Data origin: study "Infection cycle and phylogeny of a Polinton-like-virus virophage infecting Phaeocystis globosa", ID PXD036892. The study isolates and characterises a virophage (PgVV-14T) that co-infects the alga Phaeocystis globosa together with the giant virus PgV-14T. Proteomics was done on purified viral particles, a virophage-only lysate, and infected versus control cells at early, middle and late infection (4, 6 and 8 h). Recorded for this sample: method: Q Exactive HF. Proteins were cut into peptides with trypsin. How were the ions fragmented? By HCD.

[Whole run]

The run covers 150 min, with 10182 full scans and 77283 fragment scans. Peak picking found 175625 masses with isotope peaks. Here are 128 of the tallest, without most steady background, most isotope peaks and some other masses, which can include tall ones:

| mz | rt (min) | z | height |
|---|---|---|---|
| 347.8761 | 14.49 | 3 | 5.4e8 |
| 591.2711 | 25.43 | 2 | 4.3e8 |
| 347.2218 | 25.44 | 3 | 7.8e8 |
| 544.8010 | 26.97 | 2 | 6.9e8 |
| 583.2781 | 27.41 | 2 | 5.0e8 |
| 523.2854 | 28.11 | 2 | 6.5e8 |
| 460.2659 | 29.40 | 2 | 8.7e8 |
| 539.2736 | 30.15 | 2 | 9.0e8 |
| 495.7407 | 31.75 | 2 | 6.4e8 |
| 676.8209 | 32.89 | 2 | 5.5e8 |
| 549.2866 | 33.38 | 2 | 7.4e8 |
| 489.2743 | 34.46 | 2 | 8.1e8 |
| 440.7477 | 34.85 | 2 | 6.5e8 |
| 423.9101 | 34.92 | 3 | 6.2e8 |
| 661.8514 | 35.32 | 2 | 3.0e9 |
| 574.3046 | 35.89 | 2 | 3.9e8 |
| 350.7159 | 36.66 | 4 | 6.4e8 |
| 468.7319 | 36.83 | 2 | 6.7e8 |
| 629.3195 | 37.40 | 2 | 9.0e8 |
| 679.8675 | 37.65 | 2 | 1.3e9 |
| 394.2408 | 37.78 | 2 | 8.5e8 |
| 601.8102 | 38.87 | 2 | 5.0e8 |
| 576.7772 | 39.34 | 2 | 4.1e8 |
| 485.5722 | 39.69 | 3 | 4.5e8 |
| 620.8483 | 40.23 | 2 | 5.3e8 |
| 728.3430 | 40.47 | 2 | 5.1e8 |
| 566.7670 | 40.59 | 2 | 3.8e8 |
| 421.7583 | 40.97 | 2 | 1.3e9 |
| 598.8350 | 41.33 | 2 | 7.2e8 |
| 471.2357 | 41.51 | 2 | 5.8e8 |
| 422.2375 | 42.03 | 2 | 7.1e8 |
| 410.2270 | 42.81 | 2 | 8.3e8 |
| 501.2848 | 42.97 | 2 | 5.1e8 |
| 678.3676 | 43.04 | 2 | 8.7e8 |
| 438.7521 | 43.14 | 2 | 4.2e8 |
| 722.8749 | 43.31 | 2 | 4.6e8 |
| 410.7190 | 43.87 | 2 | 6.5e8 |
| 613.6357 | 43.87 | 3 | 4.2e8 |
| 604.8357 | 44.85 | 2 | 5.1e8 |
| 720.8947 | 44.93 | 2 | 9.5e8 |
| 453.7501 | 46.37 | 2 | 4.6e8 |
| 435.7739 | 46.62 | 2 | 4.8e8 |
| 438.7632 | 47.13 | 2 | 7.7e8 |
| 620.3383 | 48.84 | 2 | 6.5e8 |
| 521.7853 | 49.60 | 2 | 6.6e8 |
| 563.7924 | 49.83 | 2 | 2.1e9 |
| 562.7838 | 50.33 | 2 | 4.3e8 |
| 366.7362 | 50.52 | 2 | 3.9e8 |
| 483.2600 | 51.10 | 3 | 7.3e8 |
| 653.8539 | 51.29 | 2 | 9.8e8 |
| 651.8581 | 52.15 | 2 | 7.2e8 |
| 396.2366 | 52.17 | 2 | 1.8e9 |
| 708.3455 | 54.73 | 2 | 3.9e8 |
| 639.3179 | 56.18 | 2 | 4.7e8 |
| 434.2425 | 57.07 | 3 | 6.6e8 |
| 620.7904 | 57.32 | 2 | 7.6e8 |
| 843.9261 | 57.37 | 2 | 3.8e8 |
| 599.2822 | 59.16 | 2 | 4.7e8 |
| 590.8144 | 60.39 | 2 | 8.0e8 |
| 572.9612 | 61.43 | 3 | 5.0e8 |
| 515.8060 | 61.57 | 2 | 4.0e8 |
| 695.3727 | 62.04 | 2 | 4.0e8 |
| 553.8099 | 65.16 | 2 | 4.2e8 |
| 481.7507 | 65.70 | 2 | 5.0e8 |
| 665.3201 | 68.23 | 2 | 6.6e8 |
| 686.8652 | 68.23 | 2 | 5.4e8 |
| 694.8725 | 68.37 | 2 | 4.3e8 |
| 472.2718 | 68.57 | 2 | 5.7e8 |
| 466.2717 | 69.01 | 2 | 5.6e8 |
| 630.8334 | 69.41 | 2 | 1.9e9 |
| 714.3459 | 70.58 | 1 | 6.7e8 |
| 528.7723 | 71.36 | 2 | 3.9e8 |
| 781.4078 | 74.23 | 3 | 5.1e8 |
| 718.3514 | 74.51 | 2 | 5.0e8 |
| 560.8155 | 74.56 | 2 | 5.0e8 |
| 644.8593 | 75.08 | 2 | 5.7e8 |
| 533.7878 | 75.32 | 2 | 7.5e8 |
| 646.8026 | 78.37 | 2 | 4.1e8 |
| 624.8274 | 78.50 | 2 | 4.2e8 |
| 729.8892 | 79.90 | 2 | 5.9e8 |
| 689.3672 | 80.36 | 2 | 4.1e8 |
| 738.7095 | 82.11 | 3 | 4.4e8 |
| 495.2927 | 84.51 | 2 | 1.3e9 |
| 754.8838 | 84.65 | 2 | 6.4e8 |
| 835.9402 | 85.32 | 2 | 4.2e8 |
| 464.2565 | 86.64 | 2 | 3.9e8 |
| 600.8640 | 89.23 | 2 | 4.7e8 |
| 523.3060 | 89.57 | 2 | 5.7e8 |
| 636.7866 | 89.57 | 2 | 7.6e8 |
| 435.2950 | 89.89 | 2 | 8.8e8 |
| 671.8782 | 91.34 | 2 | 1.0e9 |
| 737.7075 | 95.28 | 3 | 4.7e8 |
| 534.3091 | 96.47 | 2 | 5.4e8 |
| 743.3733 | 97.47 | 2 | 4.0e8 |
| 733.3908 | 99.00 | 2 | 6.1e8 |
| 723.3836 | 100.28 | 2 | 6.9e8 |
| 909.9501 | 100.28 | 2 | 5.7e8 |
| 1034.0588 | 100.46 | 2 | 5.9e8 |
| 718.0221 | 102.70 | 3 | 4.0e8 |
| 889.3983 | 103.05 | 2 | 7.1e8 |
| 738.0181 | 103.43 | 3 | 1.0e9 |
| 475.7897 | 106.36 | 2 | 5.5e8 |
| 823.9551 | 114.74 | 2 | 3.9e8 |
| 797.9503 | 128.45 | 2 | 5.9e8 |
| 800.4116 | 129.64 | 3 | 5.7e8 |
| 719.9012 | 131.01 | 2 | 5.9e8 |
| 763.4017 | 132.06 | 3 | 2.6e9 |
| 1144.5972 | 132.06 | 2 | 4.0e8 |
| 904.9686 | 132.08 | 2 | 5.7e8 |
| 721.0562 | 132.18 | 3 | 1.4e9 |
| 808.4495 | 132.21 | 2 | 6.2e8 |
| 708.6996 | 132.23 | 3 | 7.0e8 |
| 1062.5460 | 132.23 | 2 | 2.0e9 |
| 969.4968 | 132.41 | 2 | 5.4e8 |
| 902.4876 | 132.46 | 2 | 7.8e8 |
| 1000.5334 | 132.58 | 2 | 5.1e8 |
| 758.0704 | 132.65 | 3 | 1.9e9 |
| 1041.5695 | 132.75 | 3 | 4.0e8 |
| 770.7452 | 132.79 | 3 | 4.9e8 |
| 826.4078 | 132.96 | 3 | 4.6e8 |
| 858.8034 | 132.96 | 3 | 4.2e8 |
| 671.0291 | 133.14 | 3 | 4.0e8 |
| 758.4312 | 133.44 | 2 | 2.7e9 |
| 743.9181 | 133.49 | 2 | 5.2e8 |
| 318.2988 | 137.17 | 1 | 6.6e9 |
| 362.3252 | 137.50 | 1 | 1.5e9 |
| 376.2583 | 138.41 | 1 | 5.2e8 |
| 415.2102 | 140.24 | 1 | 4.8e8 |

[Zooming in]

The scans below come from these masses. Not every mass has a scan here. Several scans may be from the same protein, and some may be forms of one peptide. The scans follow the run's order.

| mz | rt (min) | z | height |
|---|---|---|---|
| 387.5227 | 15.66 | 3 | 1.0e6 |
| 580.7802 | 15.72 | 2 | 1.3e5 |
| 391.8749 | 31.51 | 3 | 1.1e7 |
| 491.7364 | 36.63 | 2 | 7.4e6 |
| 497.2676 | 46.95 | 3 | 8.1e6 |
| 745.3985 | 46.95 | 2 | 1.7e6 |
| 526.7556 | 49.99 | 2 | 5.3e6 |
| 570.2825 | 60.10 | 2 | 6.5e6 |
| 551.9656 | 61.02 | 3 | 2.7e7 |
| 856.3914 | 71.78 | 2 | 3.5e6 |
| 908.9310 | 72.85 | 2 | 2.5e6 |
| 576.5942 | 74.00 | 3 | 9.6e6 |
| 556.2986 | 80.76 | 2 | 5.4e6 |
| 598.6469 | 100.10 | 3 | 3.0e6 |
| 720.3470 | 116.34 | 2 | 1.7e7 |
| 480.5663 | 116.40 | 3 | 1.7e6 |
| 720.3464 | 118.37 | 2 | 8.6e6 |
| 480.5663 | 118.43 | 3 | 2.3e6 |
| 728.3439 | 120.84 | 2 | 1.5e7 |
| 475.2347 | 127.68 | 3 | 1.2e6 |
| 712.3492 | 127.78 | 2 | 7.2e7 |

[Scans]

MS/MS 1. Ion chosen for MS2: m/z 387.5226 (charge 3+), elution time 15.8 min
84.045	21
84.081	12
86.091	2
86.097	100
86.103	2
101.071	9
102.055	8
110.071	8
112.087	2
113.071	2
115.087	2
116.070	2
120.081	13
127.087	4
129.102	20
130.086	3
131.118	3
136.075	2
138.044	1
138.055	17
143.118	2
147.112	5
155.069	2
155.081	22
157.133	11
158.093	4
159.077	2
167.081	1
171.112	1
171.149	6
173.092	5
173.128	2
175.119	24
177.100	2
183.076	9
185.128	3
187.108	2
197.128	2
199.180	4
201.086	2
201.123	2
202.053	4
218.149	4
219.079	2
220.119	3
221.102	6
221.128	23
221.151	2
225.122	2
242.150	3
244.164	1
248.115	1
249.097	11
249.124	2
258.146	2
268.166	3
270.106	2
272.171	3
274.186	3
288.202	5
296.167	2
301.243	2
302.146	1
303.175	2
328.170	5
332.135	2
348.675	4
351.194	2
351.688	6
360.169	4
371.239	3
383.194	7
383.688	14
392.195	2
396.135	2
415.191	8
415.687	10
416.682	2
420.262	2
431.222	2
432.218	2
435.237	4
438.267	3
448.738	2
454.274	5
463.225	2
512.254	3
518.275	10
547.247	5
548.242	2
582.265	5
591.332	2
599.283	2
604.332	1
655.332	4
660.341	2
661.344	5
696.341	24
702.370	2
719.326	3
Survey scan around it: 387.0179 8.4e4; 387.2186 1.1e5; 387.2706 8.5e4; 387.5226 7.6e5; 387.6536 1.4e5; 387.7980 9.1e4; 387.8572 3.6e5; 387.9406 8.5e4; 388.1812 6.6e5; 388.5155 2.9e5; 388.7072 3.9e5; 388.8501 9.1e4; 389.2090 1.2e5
Matches:
1. EAIQHM[+15.9949]M[+15.9949]IR (0.99)
Source protein: Sulphate adenylyltransferase catalytic domain-containing protein (PANT1444_LOCUS11597, A0A7S0EPR6, Phaeocystis antarctica)
Identified fragments:
84.045  imm(E-H2O)
86.097  imm(L/I)
101.071  imm(Q)
102.055  a1
110.071  imm(H)
112.087  imm(R-NH3)
158.093  y1-NH3
173.092  a2
175.119  y1
183.076  b2-H2O
201.086  b2
288.202  y2
328.170  y5-CH4SO++
360.169  y5++
371.239  y3-CH4SO
415.687  y6-NH3++
435.237  y3
518.275  y4-CH4SO
582.265  y4
655.332  y5-CH4SO
719.326  y5

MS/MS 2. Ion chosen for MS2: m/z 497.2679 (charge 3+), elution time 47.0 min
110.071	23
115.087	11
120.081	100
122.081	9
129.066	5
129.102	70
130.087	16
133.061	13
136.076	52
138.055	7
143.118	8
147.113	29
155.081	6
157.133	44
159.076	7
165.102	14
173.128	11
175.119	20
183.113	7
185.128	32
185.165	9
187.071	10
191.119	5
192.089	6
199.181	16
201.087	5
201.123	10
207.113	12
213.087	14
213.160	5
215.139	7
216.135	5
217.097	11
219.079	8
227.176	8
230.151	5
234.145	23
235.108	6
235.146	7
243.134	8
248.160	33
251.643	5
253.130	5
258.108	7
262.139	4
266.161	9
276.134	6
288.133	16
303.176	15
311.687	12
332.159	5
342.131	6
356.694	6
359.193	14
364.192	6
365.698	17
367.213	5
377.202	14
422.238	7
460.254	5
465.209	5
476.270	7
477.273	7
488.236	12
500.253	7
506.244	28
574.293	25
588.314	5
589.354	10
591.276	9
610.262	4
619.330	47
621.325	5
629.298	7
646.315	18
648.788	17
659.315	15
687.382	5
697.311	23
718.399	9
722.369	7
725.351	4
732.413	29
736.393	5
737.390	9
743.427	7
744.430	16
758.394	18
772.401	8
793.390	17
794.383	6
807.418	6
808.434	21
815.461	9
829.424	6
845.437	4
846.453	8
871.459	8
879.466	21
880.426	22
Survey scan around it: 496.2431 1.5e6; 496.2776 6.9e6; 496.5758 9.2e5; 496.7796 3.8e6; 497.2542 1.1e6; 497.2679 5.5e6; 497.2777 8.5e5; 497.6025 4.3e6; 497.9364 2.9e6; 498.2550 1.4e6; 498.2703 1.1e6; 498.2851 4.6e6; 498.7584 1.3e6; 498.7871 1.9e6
Matches:
1. HKTYEVLIEETK (0.99)
Source protein: Sulphate adenylyltransferase catalytic domain-containing protein (PANT1444_LOCUS11597, A0A7S0EPR6, Phaeocystis antarctica)
Identified fragments:
110.071  imm(H)
129.102  y1-H2O
130.087  y1-NH3
136.076  imm(Y)
147.113  y1
230.151  y2-H2O
248.160  y2
266.161  b2
359.193  y3-H2O
367.213  b3
377.202  y3
488.236  y4-H2O
506.244  y4
619.330  y5
659.315  b5
732.413  y6
871.459  b7

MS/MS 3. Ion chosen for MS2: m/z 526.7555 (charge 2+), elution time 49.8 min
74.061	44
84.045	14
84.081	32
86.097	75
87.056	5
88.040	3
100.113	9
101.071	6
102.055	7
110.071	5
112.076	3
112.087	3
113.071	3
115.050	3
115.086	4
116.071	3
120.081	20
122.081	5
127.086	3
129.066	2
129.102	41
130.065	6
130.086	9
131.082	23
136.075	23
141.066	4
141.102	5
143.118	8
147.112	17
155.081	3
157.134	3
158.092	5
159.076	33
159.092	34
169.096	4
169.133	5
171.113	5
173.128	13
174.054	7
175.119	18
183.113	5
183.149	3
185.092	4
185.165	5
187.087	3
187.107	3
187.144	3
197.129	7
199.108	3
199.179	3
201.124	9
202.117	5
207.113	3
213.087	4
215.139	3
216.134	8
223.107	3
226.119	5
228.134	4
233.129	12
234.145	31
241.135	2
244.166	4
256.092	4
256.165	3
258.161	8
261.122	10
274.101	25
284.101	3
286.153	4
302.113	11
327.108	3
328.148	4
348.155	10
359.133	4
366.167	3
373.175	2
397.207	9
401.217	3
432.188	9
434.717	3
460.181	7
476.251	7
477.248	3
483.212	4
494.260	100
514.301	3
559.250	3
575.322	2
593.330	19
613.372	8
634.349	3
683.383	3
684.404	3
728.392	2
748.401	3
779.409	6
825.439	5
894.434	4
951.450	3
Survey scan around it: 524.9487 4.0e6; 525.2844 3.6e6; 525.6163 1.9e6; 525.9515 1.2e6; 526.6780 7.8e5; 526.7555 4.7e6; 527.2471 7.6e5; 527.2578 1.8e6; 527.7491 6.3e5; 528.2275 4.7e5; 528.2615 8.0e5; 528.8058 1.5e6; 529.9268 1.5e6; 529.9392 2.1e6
Matches:
1. TGDWVPYSK (0.99)
Source protein: Adenylyl-sulfate kinase (PANT1444_LOCUS11731, A0A7S0HQZ9, Phaeocystis antarctica)
Identified fragments:
74.061  a1
84.081  imm(K-NH3)
88.040  imm(D)
129.102  y1-H2O
130.086  y1-NH3
131.082  a2
136.075  imm(Y)
141.066  b2-H2O
147.112  y1
159.076  b2
159.092  imm(W)
169.133  int(VP-CO)
197.129  int(VP)
216.134  y2-H2O
233.129  int(PY-CO)
234.145  y2
256.092  b3-H2O
258.161  int(WV-CO)
261.122  int(PY)
274.101  b3
286.153  int(WV)
302.113  int(DW)
348.155  int(PYS)
359.133  int(GDW)
397.207  y3
432.188  a4
460.181  b4
476.251  y4-H2O
494.260  y4
559.250  b5
575.322  y5-H2O
593.330  y5
779.409  y6
894.434  y7
951.450  y8

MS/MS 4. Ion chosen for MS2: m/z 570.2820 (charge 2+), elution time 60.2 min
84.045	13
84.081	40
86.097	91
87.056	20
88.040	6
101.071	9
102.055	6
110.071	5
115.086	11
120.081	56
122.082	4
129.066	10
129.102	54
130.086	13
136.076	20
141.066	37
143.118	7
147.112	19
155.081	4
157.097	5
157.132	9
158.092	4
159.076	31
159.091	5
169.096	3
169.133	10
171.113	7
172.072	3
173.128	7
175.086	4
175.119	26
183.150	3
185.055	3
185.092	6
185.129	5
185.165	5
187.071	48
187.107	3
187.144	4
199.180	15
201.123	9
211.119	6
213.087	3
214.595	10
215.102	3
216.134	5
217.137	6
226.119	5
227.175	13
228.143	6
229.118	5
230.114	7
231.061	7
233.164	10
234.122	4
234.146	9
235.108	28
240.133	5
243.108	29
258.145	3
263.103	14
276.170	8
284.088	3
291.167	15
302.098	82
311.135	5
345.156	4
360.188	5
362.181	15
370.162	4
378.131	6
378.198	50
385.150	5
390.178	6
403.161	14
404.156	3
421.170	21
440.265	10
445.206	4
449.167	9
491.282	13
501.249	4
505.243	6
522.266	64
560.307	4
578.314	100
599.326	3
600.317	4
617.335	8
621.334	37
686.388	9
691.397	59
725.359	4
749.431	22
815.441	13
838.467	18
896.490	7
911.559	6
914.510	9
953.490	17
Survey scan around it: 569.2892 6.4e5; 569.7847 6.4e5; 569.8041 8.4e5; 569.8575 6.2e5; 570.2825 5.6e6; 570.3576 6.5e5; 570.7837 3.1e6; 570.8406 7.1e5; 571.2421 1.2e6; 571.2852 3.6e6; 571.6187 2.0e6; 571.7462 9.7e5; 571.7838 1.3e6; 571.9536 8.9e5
Matches:
1. ADDFISISGSK (0.99)
Source protein: Adenylyl-sulfate kinase (PANT1444_LOCUS11731, A0A7S0HQZ9, Phaeocystis antarctica)
Identified fragments:
84.081  imm(K-NH3)
86.097  imm(L/I)
88.040  imm(D)
120.081  imm(F)
129.102  y1-H2O
130.086  y1-NH3
147.112  y1
159.076  a2
173.128  int(IS-CO)
187.071  b2
201.123  int(IS)
216.134  y2-H2O
231.061  int(DD)
234.146  y2
235.108  int(DF-CO)
240.133  int(ISG-H2O)
258.145  int(ISG)
263.103  int(DF)
284.088  b3-H2O
291.167  y3
302.098  b3
360.188  y4-H2O
378.131  int(DDF)
378.198  y4
421.170  a4
449.167  b4
491.282  y5
560.307  y6-H2O
578.314  y6
691.397  y7
838.467  y8
953.490  y9

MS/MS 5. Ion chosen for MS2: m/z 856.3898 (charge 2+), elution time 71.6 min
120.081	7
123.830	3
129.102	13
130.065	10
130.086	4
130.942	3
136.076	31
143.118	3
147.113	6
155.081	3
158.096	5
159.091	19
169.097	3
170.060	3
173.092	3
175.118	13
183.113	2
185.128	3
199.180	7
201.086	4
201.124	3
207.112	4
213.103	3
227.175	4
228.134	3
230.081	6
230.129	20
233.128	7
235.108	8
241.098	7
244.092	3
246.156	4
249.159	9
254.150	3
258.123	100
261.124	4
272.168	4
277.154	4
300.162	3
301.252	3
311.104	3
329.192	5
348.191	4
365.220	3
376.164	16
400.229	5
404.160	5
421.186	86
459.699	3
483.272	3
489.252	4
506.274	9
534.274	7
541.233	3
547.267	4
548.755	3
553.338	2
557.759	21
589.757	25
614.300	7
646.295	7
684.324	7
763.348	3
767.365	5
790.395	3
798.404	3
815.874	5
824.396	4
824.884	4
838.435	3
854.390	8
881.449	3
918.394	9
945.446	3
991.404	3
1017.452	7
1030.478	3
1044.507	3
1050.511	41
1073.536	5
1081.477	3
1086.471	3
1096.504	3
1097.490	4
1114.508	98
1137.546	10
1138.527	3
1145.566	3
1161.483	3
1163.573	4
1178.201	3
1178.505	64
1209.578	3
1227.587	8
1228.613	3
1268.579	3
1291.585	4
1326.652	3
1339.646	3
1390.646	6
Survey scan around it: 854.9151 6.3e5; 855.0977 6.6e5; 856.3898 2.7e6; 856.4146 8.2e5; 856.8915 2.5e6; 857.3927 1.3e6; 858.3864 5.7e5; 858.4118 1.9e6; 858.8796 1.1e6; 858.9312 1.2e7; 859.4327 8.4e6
Matches:
1. WAYLPYSM[+15.9949]HM[+15.9949]AGPR (0.99)
Source protein: Sulphate adenylyltransferase catalytic domain-containing protein (PANT1444_LOCUS11597, A0A7S0EPR6, Phaeocystis antarctica)
Identified fragments:
136.076  imm(Y)
155.081  int(GP)
159.091  imm(W)
175.118  y1
207.112  int(AY-CO)
230.129  a2
233.128  int(PY-CO)
235.108  int(AY)
249.159  int(YL-CO)
258.123  b2
261.124  int(PY)
272.168  y2
277.154  int(YL)
329.192  y3
348.191  int(AYL)
400.229  y4
421.186  b3
459.699  y8++
506.274  a4
534.274  b4
541.233  y9++
547.267  y5
557.759  y10-CH4SO++
589.757  y10++
614.300  y11-CH4SO++
646.295  y11++
684.324  y6
763.348  y13++
767.365  y7-CH4SO
854.390  y8-CH4SO
918.394  y8
1017.452  y9-CH4SO
1114.508  y10-CH4SO
1161.483  y10-NH3
1178.505  y10
1227.587  y11-CH4SO
1291.585  y11
1390.646  y12-CH4SO

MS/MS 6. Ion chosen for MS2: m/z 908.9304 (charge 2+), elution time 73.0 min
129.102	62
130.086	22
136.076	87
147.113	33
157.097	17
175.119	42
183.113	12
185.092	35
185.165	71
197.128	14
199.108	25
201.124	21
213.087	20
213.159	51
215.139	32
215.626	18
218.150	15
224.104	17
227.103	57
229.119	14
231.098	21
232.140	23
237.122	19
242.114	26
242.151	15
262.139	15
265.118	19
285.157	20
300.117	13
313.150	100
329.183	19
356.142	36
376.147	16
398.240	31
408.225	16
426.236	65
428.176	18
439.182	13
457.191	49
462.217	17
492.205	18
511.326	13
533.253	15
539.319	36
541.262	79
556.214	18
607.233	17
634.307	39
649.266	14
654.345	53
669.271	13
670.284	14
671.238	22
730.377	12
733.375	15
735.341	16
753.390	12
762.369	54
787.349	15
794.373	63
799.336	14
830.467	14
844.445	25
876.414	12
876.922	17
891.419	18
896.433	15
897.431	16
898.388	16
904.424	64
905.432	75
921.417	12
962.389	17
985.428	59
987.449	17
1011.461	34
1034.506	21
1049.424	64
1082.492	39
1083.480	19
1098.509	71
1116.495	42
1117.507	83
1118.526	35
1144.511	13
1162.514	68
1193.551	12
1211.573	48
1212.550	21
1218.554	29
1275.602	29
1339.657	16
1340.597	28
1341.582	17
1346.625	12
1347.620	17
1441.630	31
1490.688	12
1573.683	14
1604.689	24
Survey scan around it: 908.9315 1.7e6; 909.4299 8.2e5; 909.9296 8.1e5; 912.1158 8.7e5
Matches:
1. LVYTEEADYVTADEAK (0.99)
Source protein: Sulphate adenylyltransferase catalytic domain-containing protein (PANT1444_LOCUS11597, A0A7S0EPR6, Phaeocystis antarctica)
Identified fragments:
129.102  y1-H2O
130.086  y1-NH3
136.076  imm(Y)
147.113  y1
185.165  a2
201.124  y2-NH3
213.159  b2
218.150  y2
329.183  y3-H2O
462.217  y4
533.253  y5
634.307  y6
733.375  y7
896.433  y8
897.431  y8 M+1
921.417  b8
1011.461  y9
1082.492  y10
1441.630  y13
1604.689  y14

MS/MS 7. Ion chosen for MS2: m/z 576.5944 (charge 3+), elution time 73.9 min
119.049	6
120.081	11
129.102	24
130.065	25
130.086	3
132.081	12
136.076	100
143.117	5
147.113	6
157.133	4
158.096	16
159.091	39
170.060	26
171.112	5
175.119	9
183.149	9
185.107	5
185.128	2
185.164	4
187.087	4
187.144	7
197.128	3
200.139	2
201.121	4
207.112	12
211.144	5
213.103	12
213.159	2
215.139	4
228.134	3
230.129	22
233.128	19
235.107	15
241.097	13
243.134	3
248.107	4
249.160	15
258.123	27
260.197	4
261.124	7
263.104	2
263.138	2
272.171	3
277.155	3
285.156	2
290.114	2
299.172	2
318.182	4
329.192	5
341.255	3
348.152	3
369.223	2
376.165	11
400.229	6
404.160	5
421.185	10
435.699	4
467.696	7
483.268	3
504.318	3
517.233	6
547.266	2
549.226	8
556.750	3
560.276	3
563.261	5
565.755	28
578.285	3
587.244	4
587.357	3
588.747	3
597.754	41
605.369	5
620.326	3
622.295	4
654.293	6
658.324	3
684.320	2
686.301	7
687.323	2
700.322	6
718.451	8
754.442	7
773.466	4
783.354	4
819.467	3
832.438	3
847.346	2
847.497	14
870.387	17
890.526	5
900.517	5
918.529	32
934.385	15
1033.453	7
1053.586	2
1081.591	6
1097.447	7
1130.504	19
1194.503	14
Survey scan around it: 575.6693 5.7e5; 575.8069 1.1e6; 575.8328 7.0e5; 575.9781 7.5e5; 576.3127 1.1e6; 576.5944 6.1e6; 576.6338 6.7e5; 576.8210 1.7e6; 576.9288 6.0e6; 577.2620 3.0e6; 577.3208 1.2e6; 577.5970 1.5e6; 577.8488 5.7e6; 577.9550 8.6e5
Compared with scan 5, the neutral mass is about 16.00 Da heavier. Shared peaks include that scan's b2, b3, y1, y2, y3 and y4. Moved by the same mass, divided by the ion's charge: scan 5's y5 to 563.261, y6 to 700.322, y8 to 934.385, y8++ to 467.696, y9++ to 549.226.
Matches:
1. WAYLPYSM[+15.9949]HM[+31.9898]AGPR (0.90)
Source protein: Sulphate adenylyltransferase catalytic domain-containing protein (PANT1444_LOCUS11597, A0A7S0EPR6, Phaeocystis antarctica)
Identified fragments:
136.076  imm(Y)
159.091  imm(W)
175.119  y1
230.129  a2
258.123  b2
272.171  y2
329.192  y3
348.152  int(PYS)
400.229  y4
421.185  b3
435.699  y8-CH4SO++
467.696  y8++
549.226  y9++
563.261  y5
565.755  y10-CH4SO++
588.747  y10-H2O++
597.754  y10++
622.295  y11-CH4SO++
654.293  y11++
700.322  y6
783.354  y7-CH4SO
847.346  y7
870.387  y8-CH4SO
934.385  y8
1033.453  y9-CH4SO
1097.447  y9
1130.504  y10-CH4SO
1194.503  y10

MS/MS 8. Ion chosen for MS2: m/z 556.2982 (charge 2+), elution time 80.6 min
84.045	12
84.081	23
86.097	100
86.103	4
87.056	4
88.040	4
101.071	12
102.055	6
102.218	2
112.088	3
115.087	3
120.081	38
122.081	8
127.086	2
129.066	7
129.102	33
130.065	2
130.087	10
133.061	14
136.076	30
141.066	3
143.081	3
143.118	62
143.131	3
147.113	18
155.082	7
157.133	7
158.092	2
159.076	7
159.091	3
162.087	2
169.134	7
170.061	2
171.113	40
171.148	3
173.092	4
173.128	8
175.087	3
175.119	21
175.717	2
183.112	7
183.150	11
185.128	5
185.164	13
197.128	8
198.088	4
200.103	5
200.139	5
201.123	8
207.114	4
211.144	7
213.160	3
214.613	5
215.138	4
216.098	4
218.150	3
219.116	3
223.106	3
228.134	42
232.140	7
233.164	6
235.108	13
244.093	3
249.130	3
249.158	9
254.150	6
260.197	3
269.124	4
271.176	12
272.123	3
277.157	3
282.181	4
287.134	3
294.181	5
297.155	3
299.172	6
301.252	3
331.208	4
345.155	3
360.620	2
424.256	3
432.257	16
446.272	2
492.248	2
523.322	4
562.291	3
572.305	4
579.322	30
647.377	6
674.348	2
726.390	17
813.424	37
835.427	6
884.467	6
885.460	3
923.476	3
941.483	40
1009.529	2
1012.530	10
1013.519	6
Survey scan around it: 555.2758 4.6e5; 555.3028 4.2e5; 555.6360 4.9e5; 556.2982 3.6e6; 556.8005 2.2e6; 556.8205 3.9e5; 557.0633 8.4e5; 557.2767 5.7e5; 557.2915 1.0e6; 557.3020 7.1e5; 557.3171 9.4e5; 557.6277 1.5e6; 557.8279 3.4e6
Matches:
1. VAGASFFTVGR (0.99)
Source protein: Adenylyl-sulfate kinase (PANT1444_LOCUS11731, A0A7S0HQZ9, Phaeocystis antarctica)
Identified fragments:
112.088  imm(R-NH3)
120.081  imm(F)
143.118  a2
158.092  y1-NH3
171.113  b2
175.119  y1
198.088  int(GAS-H2O)
200.103  int(AGA)
200.139  a3
216.098  int(GAS)
228.134  b3
232.140  y2
271.176  a4
287.134  int(AGAS)
299.172  b4
331.208  y3
432.257  y4
579.322  y5
726.390  y6
813.424  y7
884.467  y8
923.476  y9-H2O
941.483  y9

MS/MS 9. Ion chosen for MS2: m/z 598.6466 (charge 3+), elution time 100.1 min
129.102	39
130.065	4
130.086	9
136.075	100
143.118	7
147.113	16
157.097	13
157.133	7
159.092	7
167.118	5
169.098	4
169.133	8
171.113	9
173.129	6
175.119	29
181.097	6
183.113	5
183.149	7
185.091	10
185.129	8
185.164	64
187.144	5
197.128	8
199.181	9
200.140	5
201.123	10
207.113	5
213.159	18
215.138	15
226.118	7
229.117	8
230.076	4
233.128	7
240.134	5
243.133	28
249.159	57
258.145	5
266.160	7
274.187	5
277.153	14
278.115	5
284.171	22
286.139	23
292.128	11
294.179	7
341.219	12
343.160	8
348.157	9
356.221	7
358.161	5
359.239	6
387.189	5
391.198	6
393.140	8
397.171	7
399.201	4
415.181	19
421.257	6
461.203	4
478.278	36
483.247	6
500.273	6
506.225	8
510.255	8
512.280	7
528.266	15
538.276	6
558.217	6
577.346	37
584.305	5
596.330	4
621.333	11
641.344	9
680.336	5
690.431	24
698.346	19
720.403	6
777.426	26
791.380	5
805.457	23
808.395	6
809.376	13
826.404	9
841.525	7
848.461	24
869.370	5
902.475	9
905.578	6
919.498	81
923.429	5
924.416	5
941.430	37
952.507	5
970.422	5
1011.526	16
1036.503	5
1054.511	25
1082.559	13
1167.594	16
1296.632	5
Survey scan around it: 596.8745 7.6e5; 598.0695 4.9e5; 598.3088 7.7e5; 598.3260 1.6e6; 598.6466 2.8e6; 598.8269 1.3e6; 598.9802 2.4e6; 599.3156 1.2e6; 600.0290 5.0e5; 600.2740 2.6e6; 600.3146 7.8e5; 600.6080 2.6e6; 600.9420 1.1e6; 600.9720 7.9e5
Matches:
1. VLGDLELIDQGELDHK (0.99)
Source protein: Adenylyl-sulfate kinase (PANT1444_LOCUS11731, A0A7S0HQZ9, Phaeocystis antarctica)
Identified fragments:
129.102  y1-H2O
130.086  y1-NH3
147.113  y1
185.164  a2
213.159  b2
266.160  y2-H2O
284.171  y2
286.139  int(LGD)
358.161  int(DLE)
399.201  y3
415.181  int(GDLE)
512.280  y4
584.305  y10++
680.336  y6-H2O
698.346  y6
791.380  y14++
808.395  y7-H2O
809.376  y7-NH3
826.404  y7
923.429  y8-H2O
924.416  y8-NH3
941.430  y8
1036.503  y9-H2O
1054.511  y9
1167.594  y10
1296.632  y11

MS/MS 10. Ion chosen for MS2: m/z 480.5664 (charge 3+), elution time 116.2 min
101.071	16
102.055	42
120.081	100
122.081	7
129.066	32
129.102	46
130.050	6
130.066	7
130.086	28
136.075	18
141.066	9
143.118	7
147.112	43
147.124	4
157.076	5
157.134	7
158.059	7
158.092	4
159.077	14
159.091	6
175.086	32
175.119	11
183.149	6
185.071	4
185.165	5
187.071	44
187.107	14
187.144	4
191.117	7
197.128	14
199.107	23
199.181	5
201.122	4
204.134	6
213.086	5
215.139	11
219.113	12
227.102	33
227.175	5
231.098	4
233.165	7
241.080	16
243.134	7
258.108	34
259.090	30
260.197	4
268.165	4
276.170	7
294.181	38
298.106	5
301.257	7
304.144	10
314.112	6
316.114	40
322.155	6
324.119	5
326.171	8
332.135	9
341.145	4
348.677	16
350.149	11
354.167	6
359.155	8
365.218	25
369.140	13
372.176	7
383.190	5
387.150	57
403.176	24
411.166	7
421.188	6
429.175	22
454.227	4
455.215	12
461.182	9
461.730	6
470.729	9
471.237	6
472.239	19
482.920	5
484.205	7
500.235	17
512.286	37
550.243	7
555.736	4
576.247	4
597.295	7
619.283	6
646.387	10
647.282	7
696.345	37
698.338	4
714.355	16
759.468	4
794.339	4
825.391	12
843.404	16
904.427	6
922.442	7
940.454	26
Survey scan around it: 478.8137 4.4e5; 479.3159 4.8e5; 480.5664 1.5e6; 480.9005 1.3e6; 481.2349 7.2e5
Matches:
1. AGEEIPEW[+15.9949]FAFK (0.90)
Source protein: Sulphate adenylyltransferase catalytic domain-containing protein (PANT1444_LOCUS11597, A0A7S0EPR6, Phaeocystis antarctica)
Identified fragments:
101.071  a2
102.055  imm(E)
120.081  imm(F)
129.066  b2
129.102  y1-H2O
130.086  y1-NH3
147.112  y1
159.091  imm(W)
258.108  b3
276.170  y2-H2O
294.181  y2
316.114  int(GEE)
354.167  int(EEI-H2O)
359.155  a4
365.218  y3
369.140  b4-H2O
372.176  int(EEI)
387.150  b4
411.166  int(PEW[+15.9949]-H2O)
421.188  int(W[+15.9949]FA)
429.175  int(PEW[+15.9949])
461.730  y7-H2O++
470.729  y7++
472.239  a5
500.235  b5
512.286  y4
576.247  int(PEW[+15.9949]F)
647.282  int(PEW[+15.9949]FA)
714.355  y5
825.391  y6-H2O
843.404  y6
922.442  y7-H2O
940.454  y7

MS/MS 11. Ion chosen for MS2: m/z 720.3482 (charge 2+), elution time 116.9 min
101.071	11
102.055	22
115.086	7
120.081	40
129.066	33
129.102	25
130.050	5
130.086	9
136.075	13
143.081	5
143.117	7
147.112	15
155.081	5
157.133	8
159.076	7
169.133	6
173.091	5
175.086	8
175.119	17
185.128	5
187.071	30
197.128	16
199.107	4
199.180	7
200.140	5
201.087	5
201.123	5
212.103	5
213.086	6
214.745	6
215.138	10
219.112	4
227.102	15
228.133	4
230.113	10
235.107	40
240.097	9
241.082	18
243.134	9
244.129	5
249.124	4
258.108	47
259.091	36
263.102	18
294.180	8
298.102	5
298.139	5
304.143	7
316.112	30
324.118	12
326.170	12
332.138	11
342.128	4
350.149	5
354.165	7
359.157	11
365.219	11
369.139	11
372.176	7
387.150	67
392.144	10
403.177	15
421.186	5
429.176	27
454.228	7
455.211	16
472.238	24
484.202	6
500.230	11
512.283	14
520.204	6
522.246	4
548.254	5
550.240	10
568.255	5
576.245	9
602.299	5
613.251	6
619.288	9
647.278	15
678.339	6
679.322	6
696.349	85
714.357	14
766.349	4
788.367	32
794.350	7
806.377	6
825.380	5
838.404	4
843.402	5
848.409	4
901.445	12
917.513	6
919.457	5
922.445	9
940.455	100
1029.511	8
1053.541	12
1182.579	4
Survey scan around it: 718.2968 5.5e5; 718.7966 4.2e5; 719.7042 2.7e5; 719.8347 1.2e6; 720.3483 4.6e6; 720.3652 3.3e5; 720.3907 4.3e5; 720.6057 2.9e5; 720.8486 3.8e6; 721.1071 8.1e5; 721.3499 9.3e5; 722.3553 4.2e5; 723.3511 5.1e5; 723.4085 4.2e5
Same neutral mass as scan 10, at another charge. Shared peaks include scan 10's b5, y1, y2, y3, y4, y5, y6 and y7.
Matches:
1. AGEEIPEW[+15.9949]FAFK (0.90)
Source protein: Sulphate adenylyltransferase catalytic domain-containing protein (PANT1444_LOCUS11597, A0A7S0EPR6, Phaeocystis antarctica)
Identified fragments:
101.071  a2
102.055  imm(E)
120.081  imm(F)
129.066  b2
129.102  y1-H2O
130.086  y1-NH3
147.112  y1
230.113  a3
240.097  b3-H2O
258.108  b3
294.180  y2
298.102  int(GEE-H2O)
316.112  int(GEE)
354.165  int(EEI-H2O)
359.157  a4
365.219  y3
369.139  b4-H2O
372.176  int(EEI)
387.150  b4
421.186  int(W[+15.9949]FA)
429.176  int(PEW[+15.9949])
472.238  a5
500.230  b5
512.283  y4
568.255  int(W[+15.9949]FAF)
576.245  int(PEW[+15.9949]F)
647.278  int(PEW[+15.9949]FA)
714.357  y5
794.350  int(PEW[+15.9949]FAF)
825.380  y6-H2O
843.402  y6
922.445  y7-H2O
940.455  y7
1053.541  y8
1182.579  y9

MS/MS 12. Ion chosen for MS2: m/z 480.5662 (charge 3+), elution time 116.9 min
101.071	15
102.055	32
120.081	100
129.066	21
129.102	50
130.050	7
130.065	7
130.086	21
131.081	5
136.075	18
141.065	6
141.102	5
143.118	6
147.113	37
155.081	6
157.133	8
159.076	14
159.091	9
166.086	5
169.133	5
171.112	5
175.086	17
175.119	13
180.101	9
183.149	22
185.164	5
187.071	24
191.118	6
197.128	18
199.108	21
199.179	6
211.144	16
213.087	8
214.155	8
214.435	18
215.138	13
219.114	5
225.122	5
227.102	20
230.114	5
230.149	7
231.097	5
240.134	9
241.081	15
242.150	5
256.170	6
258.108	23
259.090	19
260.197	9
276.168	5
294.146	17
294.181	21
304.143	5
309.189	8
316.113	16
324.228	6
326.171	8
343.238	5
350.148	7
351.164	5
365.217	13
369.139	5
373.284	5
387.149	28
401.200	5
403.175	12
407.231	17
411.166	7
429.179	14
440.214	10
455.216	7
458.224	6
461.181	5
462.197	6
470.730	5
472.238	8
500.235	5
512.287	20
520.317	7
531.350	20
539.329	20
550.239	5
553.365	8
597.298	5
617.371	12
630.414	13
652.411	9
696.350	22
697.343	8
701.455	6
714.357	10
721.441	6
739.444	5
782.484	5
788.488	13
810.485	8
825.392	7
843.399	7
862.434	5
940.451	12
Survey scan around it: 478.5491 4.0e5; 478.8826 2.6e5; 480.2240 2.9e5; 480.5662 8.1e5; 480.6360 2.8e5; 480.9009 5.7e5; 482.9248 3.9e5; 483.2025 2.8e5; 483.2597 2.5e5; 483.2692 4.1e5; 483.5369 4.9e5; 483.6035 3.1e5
The same precursor as scan 10. Recurring here: scan 10's y1, y2, y3, y4, y5, y6, y7 and y7++.
Matches:
1. AGEEIPEW[+15.9949]FAFK (0.90)
Source protein: Sulphate adenylyltransferase catalytic domain-containing protein (PANT1444_LOCUS11597, A0A7S0EPR6, Phaeocystis antarctica)
Identified fragments:
101.071  a2
102.055  imm(E)
120.081  imm(F)
129.066  b2
129.102  y1-H2O
130.086  y1-NH3
147.113  y1
159.091  imm(W)
230.114  a3
258.108  b3
276.168  y2-H2O
294.181  y2
316.113  int(GEE)
365.217  y3
369.139  b4-H2O
387.149  b4
411.166  int(PEW[+15.9949]-H2O)
429.179  int(PEW[+15.9949])
470.730  y7++
472.238  a5
500.235  b5
512.287  y4
697.343  y5-NH3
714.357  y5
825.392  y6-H2O
843.399  y6
940.451  y7

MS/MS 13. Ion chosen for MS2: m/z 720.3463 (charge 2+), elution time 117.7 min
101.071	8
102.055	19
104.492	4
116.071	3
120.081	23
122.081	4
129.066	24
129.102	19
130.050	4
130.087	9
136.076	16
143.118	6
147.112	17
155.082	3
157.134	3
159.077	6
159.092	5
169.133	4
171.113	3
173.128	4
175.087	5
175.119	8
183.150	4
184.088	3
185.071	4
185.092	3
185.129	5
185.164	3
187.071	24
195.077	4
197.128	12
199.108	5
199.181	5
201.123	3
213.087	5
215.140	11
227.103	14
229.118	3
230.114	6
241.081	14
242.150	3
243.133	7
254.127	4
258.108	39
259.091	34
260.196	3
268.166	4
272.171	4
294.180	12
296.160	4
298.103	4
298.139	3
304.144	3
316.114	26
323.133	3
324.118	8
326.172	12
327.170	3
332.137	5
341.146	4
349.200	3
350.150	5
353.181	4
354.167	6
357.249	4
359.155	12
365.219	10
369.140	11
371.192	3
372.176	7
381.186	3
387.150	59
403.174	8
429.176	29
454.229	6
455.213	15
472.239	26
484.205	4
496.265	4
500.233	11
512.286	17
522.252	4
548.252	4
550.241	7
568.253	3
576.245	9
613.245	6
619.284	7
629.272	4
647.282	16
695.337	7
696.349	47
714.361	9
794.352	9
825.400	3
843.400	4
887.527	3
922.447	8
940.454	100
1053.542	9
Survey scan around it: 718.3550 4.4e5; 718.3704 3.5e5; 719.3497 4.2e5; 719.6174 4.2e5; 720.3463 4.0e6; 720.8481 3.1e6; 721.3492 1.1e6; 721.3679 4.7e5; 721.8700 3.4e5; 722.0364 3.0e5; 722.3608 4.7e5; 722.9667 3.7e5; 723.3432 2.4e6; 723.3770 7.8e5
Same neutral mass as scan 10, at another charge. The peaks in common include that scan's b5, y1, y2, y3, y4, y5, y6 and y7.
Matches:
1. AGEEIPEW[+15.9949]FAFK (0.90)
Source protein: Sulphate adenylyltransferase catalytic domain-containing protein (PANT1444_LOCUS11597, A0A7S0EPR6, Phaeocystis antarctica)
Identified fragments:
101.071  a2
102.055  imm(E)
120.081  imm(F)
129.066  b2
129.102  y1-H2O
130.087  y1-NH3
147.112  y1
159.092  imm(W)
230.114  a3
258.108  b3
294.180  y2
298.103  int(GEE-H2O)
316.114  int(GEE)
354.167  int(EEI-H2O)
359.155  a4
365.219  y3
369.140  b4-H2O
372.176  int(EEI)
387.150  b4
429.176  int(PEW[+15.9949])
472.239  a5
500.233  b5
512.286  y4
568.253  int(W[+15.9949]FAF)
576.245  int(PEW[+15.9949]F)
647.282  int(PEW[+15.9949]FA)
714.361  y5
794.352  int(PEW[+15.9949]FAF)
843.400  y6
922.447  y7-H2O
940.454  y7
1053.542  y8

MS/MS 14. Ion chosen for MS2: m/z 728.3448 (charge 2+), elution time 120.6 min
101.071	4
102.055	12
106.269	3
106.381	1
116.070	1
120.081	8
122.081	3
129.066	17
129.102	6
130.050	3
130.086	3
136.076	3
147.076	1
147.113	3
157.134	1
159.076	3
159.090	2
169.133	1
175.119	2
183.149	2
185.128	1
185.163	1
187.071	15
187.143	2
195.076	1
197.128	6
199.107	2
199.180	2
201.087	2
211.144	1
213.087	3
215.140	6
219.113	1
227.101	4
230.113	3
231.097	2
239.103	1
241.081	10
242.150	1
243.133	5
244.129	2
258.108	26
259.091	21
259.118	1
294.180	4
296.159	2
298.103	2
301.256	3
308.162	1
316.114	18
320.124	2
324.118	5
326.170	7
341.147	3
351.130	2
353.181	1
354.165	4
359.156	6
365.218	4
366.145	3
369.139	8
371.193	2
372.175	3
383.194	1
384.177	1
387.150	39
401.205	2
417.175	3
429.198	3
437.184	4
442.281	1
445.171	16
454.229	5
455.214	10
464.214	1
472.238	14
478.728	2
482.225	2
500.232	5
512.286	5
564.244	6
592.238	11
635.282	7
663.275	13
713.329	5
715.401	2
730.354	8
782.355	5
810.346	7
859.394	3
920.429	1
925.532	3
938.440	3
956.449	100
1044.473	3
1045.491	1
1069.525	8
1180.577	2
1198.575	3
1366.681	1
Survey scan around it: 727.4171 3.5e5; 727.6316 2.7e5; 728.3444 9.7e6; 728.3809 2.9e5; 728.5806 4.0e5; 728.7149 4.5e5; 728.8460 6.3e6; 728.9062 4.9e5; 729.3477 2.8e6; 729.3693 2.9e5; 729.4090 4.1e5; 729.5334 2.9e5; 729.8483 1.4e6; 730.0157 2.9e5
Against scan 11, this peptide measures about 15.99 Da heavier. The peaks in common include scan 11's b2, b3, b4, b5, y1, y2, y3 and y4. Moved by the same mass: that scan's y5 to 730.354, y6 to 859.394, y7 to 956.449, y8 to 1069.525, y9 to 1198.575.
Matches:
1. AGEEIPEW[+31.9898]FAFK (0.90)
Source protein: Sulphate adenylyltransferase catalytic domain-containing protein (PANT1444_LOCUS11597, A0A7S0EPR6, Phaeocystis antarctica)
Identified fragments:
101.071  a2
102.055  imm(E)
120.081  imm(F)
129.066  b2
129.102  y1-H2O
130.086  y1-NH3
147.113  y1
159.076  int(GE-CO)
159.090  imm(W)
183.149  int(IP-CO)
187.071  int(GE)
199.107  int(PE-CO)
211.144  int(IP)
215.140  int(EI-CO)
219.113  int(FA)
227.101  int(PE)
230.113  a3
231.097  int(EE-CO)
241.081  int(EE-H2O)
243.133  int(EI)
258.108  b3
259.091  int(EE)
294.180  y2
298.103  int(GEE-H2O)
316.114  int(GEE)
354.165  int(EEI-H2O)
359.156  a4
365.218  y3
366.145  int(W[+31.9898]F)
369.139  b4-H2O
372.175  int(EEI)
387.150  b4
429.198  int(GEEI)
437.184  int(W[+31.9898]FA)
445.171  int(PEW[+31.9898])
472.238  a5
478.728  y7++
482.225  b5-H2O
500.232  b5
512.286  y4
592.238  int(PEW[+31.9898]F)
663.275  int(PEW[+31.9898]FA)
713.329  y5-NH3
730.354  y5
810.346  int(PEW[+31.9898]FAF)
859.394  y6
938.440  y7-H2O
956.449  y7
1069.525  y8
1198.575  y9

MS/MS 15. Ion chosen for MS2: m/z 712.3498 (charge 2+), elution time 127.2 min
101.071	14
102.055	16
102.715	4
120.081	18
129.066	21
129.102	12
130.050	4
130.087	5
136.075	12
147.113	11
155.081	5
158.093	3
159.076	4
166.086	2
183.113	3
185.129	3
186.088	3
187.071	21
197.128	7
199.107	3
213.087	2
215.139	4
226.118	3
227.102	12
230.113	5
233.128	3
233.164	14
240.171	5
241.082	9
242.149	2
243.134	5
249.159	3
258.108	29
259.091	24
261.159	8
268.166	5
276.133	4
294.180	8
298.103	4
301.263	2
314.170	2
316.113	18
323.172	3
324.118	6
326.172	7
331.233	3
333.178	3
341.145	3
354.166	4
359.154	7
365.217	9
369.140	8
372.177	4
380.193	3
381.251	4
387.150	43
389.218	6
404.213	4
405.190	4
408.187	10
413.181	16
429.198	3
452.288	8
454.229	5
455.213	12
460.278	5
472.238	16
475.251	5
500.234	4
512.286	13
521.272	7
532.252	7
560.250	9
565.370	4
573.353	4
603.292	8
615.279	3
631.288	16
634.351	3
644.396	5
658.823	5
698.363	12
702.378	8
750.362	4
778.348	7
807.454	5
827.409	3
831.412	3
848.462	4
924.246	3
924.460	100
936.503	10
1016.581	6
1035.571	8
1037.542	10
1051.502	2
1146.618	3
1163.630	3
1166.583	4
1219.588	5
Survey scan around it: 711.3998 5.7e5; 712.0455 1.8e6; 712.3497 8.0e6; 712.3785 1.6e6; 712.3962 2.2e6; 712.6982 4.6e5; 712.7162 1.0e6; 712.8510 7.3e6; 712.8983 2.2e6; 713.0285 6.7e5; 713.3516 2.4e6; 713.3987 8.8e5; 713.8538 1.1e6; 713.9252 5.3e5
Compared with scan 12, the neutral mass is about 15.99 Da lighter. Recurring here: that scan's b2, b3, b4, b5, y1, y2, y3 and y4. Moved by the same mass: that scan's y5 to 698.363, y6 to 827.409, y7 to 924.460.
Matches:
1. AGEEIPEWFAFK (0.99)
Source protein: Sulphate adenylyltransferase catalytic domain-containing protein (PANT1444_LOCUS11597, A0A7S0EPR6, Phaeocystis antarctica)
Identified fragments:
101.071  a2
102.055  imm(E)
120.081  imm(F)
129.066  b2
129.102  y1-H2O
130.087  y1-NH3
147.113  y1
230.113  a3
258.108  b3
294.180  y2
298.103  int(GEE-H2O)
316.113  int(GEE)
354.166  int(EEI-H2O)
359.154  a4
365.217  y3
369.140  b4-H2O
372.177  int(EEI)
387.150  b4
405.190  int(WFA)
413.181  int(PEW)
429.198  int(GEEI)
472.238  a5
500.234  b5
512.286  y4
560.250  int(PEWF)
631.288  int(PEWFA)
698.363  y5
827.409  y6
924.460  y7
1037.542  y8
1166.583  y9

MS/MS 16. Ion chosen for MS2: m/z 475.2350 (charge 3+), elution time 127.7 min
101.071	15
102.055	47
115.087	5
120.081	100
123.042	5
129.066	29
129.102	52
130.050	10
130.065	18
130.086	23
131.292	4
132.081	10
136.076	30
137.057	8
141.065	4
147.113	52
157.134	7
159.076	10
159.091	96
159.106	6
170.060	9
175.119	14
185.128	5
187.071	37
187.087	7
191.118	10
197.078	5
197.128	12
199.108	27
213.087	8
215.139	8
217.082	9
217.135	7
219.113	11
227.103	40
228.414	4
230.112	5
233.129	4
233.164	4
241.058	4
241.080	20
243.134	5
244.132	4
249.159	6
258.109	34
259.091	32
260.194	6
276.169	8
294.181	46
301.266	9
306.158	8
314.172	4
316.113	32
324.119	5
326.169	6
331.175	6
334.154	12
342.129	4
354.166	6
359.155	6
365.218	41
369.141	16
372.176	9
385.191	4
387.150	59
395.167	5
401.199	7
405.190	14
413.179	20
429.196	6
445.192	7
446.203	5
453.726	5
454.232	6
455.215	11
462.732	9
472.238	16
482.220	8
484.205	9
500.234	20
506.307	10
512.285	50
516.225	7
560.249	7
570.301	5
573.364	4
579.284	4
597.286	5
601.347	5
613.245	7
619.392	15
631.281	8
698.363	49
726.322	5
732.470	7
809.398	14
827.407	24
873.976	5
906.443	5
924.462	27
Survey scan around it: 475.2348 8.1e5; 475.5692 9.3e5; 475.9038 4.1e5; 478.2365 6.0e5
Same neutral mass as scan 15, at another charge. Shared peaks include that scan's b5, y1, y2, y3, y4, y5, y6 and y7.
Matches:
1. AGEEIPEWFAFK (0.99)
Source protein: Sulphate adenylyltransferase catalytic domain-containing protein (PANT1444_LOCUS11597, A0A7S0EPR6, Phaeocystis antarctica)
Identified fragments:
101.071  a2
102.055  imm(E)
120.081  imm(F)
129.066  b2
129.102  y1-H2O
130.086  y1-NH3
147.113  y1
159.076  int(GE-CO)
159.091  imm(W)
187.071  int(GE)
191.118  int(FA-CO)
199.108  int(PE-CO)
215.139  int(EI-CO)
219.113  int(FA)
227.103  int(PE)
230.112  a3
241.080  int(EE-H2O)
243.134  int(EI)
258.109  b3
259.091  int(EE)
276.169  y2-H2O
294.181  y2
306.158  int(WF-CO)
316.113  int(GEE)
334.154  int(WF)
354.166  int(EEI-H2O)
359.155  a4
365.218  y3
369.141  b4-H2O
372.176  int(EEI)
387.150  b4
405.190  int(WFA)
413.179  int(PEW)
429.196  int(GEEI)
453.726  y7-H2O++
454.232  y7-H2O++ M+1
462.732  y7++
472.238  a5
482.220  b5-H2O
500.234  b5
512.285  y4
560.249  int(PEWF)
579.284  b6-H2O
597.286  b6
631.281  int(PEWFA)
698.363  y5
726.322  b7
809.398  y6-H2O
827.407  y6
906.443  y7-H2O
924.462  y7

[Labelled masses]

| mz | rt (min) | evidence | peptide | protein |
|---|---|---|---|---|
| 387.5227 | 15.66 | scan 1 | EAIQHM[+15.9949]M[+15.9949]IR | Sulphate adenylyltransferase catalytic domain-containing protein (A0A7S0EPR6) |
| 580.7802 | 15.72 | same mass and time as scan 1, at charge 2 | EAIQHM[+15.9949]M[+15.9949]IR | Sulphate adenylyltransferase catalytic domain-containing protein (A0A7S0EPR6) |
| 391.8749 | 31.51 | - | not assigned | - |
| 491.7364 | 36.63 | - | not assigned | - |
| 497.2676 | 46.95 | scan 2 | HKTYEVLIEETK | Sulphate adenylyltransferase catalytic domain-containing protein (A0A7S0EPR6) |
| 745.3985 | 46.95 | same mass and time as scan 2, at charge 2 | HKTYEVLIEETK | Sulphate adenylyltransferase catalytic domain-containing protein (A0A7S0EPR6) |
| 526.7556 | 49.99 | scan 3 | TGDWVPYSK | Adenylyl-sulfate kinase (A0A7S0HQZ9) |
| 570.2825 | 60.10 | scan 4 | ADDFISISGSK | Adenylyl-sulfate kinase (A0A7S0HQZ9) |
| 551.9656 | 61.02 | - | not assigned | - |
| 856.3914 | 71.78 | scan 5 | WAYLPYSM[+15.9949]HM[+15.9949]AGPR | Sulphate adenylyltransferase catalytic domain-containing protein (A0A7S0EPR6) |
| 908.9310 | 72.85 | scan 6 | LVYTEEADYVTADEAK | Sulphate adenylyltransferase catalytic domain-containing protein (A0A7S0EPR6) |
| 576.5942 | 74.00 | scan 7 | WAYLPYSM[+15.9949]HM[+31.9898]AGPR | Sulphate adenylyltransferase catalytic domain-containing protein (A0A7S0EPR6) |
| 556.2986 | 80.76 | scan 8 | VAGASFFTVGR | Adenylyl-sulfate kinase (A0A7S0HQZ9) |
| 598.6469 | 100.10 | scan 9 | VLGDLELIDQGELDHK | Adenylyl-sulfate kinase (A0A7S0HQZ9) |
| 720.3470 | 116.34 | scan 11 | AGEEIPEW[+15.9949]FAFK | Sulphate adenylyltransferase catalytic domain-containing protein (A0A7S0EPR6) |
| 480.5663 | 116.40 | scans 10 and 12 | AGEEIPEW[+15.9949]FAFK | Sulphate adenylyltransferase catalytic domain-containing protein (A0A7S0EPR6) |
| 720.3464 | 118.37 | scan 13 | AGEEIPEW[+15.9949]FAFK | Sulphate adenylyltransferase catalytic domain-containing protein (A0A7S0EPR6) |
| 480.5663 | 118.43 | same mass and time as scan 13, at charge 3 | AGEEIPEW[+15.9949]FAFK | Sulphate adenylyltransferase catalytic domain-containing protein (A0A7S0EPR6) |
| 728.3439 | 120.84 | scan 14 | AGEEIPEW[+31.9898]FAFK | Sulphate adenylyltransferase catalytic domain-containing protein (A0A7S0EPR6) |
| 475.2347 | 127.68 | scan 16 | AGEEIPEWFAFK | Sulphate adenylyltransferase catalytic domain-containing protein (A0A7S0EPR6) |
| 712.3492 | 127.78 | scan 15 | AGEEIPEWFAFK | Sulphate adenylyltransferase catalytic domain-containing protein (A0A7S0EPR6) |

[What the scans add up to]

- Scans 1, 2, 5, 6, 7, 10, 11, 12, 13, 14, 15 and 16: 5 peptides of Sulphate adenylyltransferase catalytic domain-containing protein (PANT1444_LOCUS11597, A0A7S0EPR6, Phaeocystis antarctica). These scans cover residues 40-51, 61-83, 136-151 and 171-182 of its 193 residues.
- Scans 3, 4, 8 and 9: 4 peptides of Adenylyl-sulfate kinase (PANT1444_LOCUS11731, A0A7S0HQZ9, Phaeocystis antarctica). These scans cover residues 699-709, 770-780, 828-836 and 988-1003 of its 1090 residues.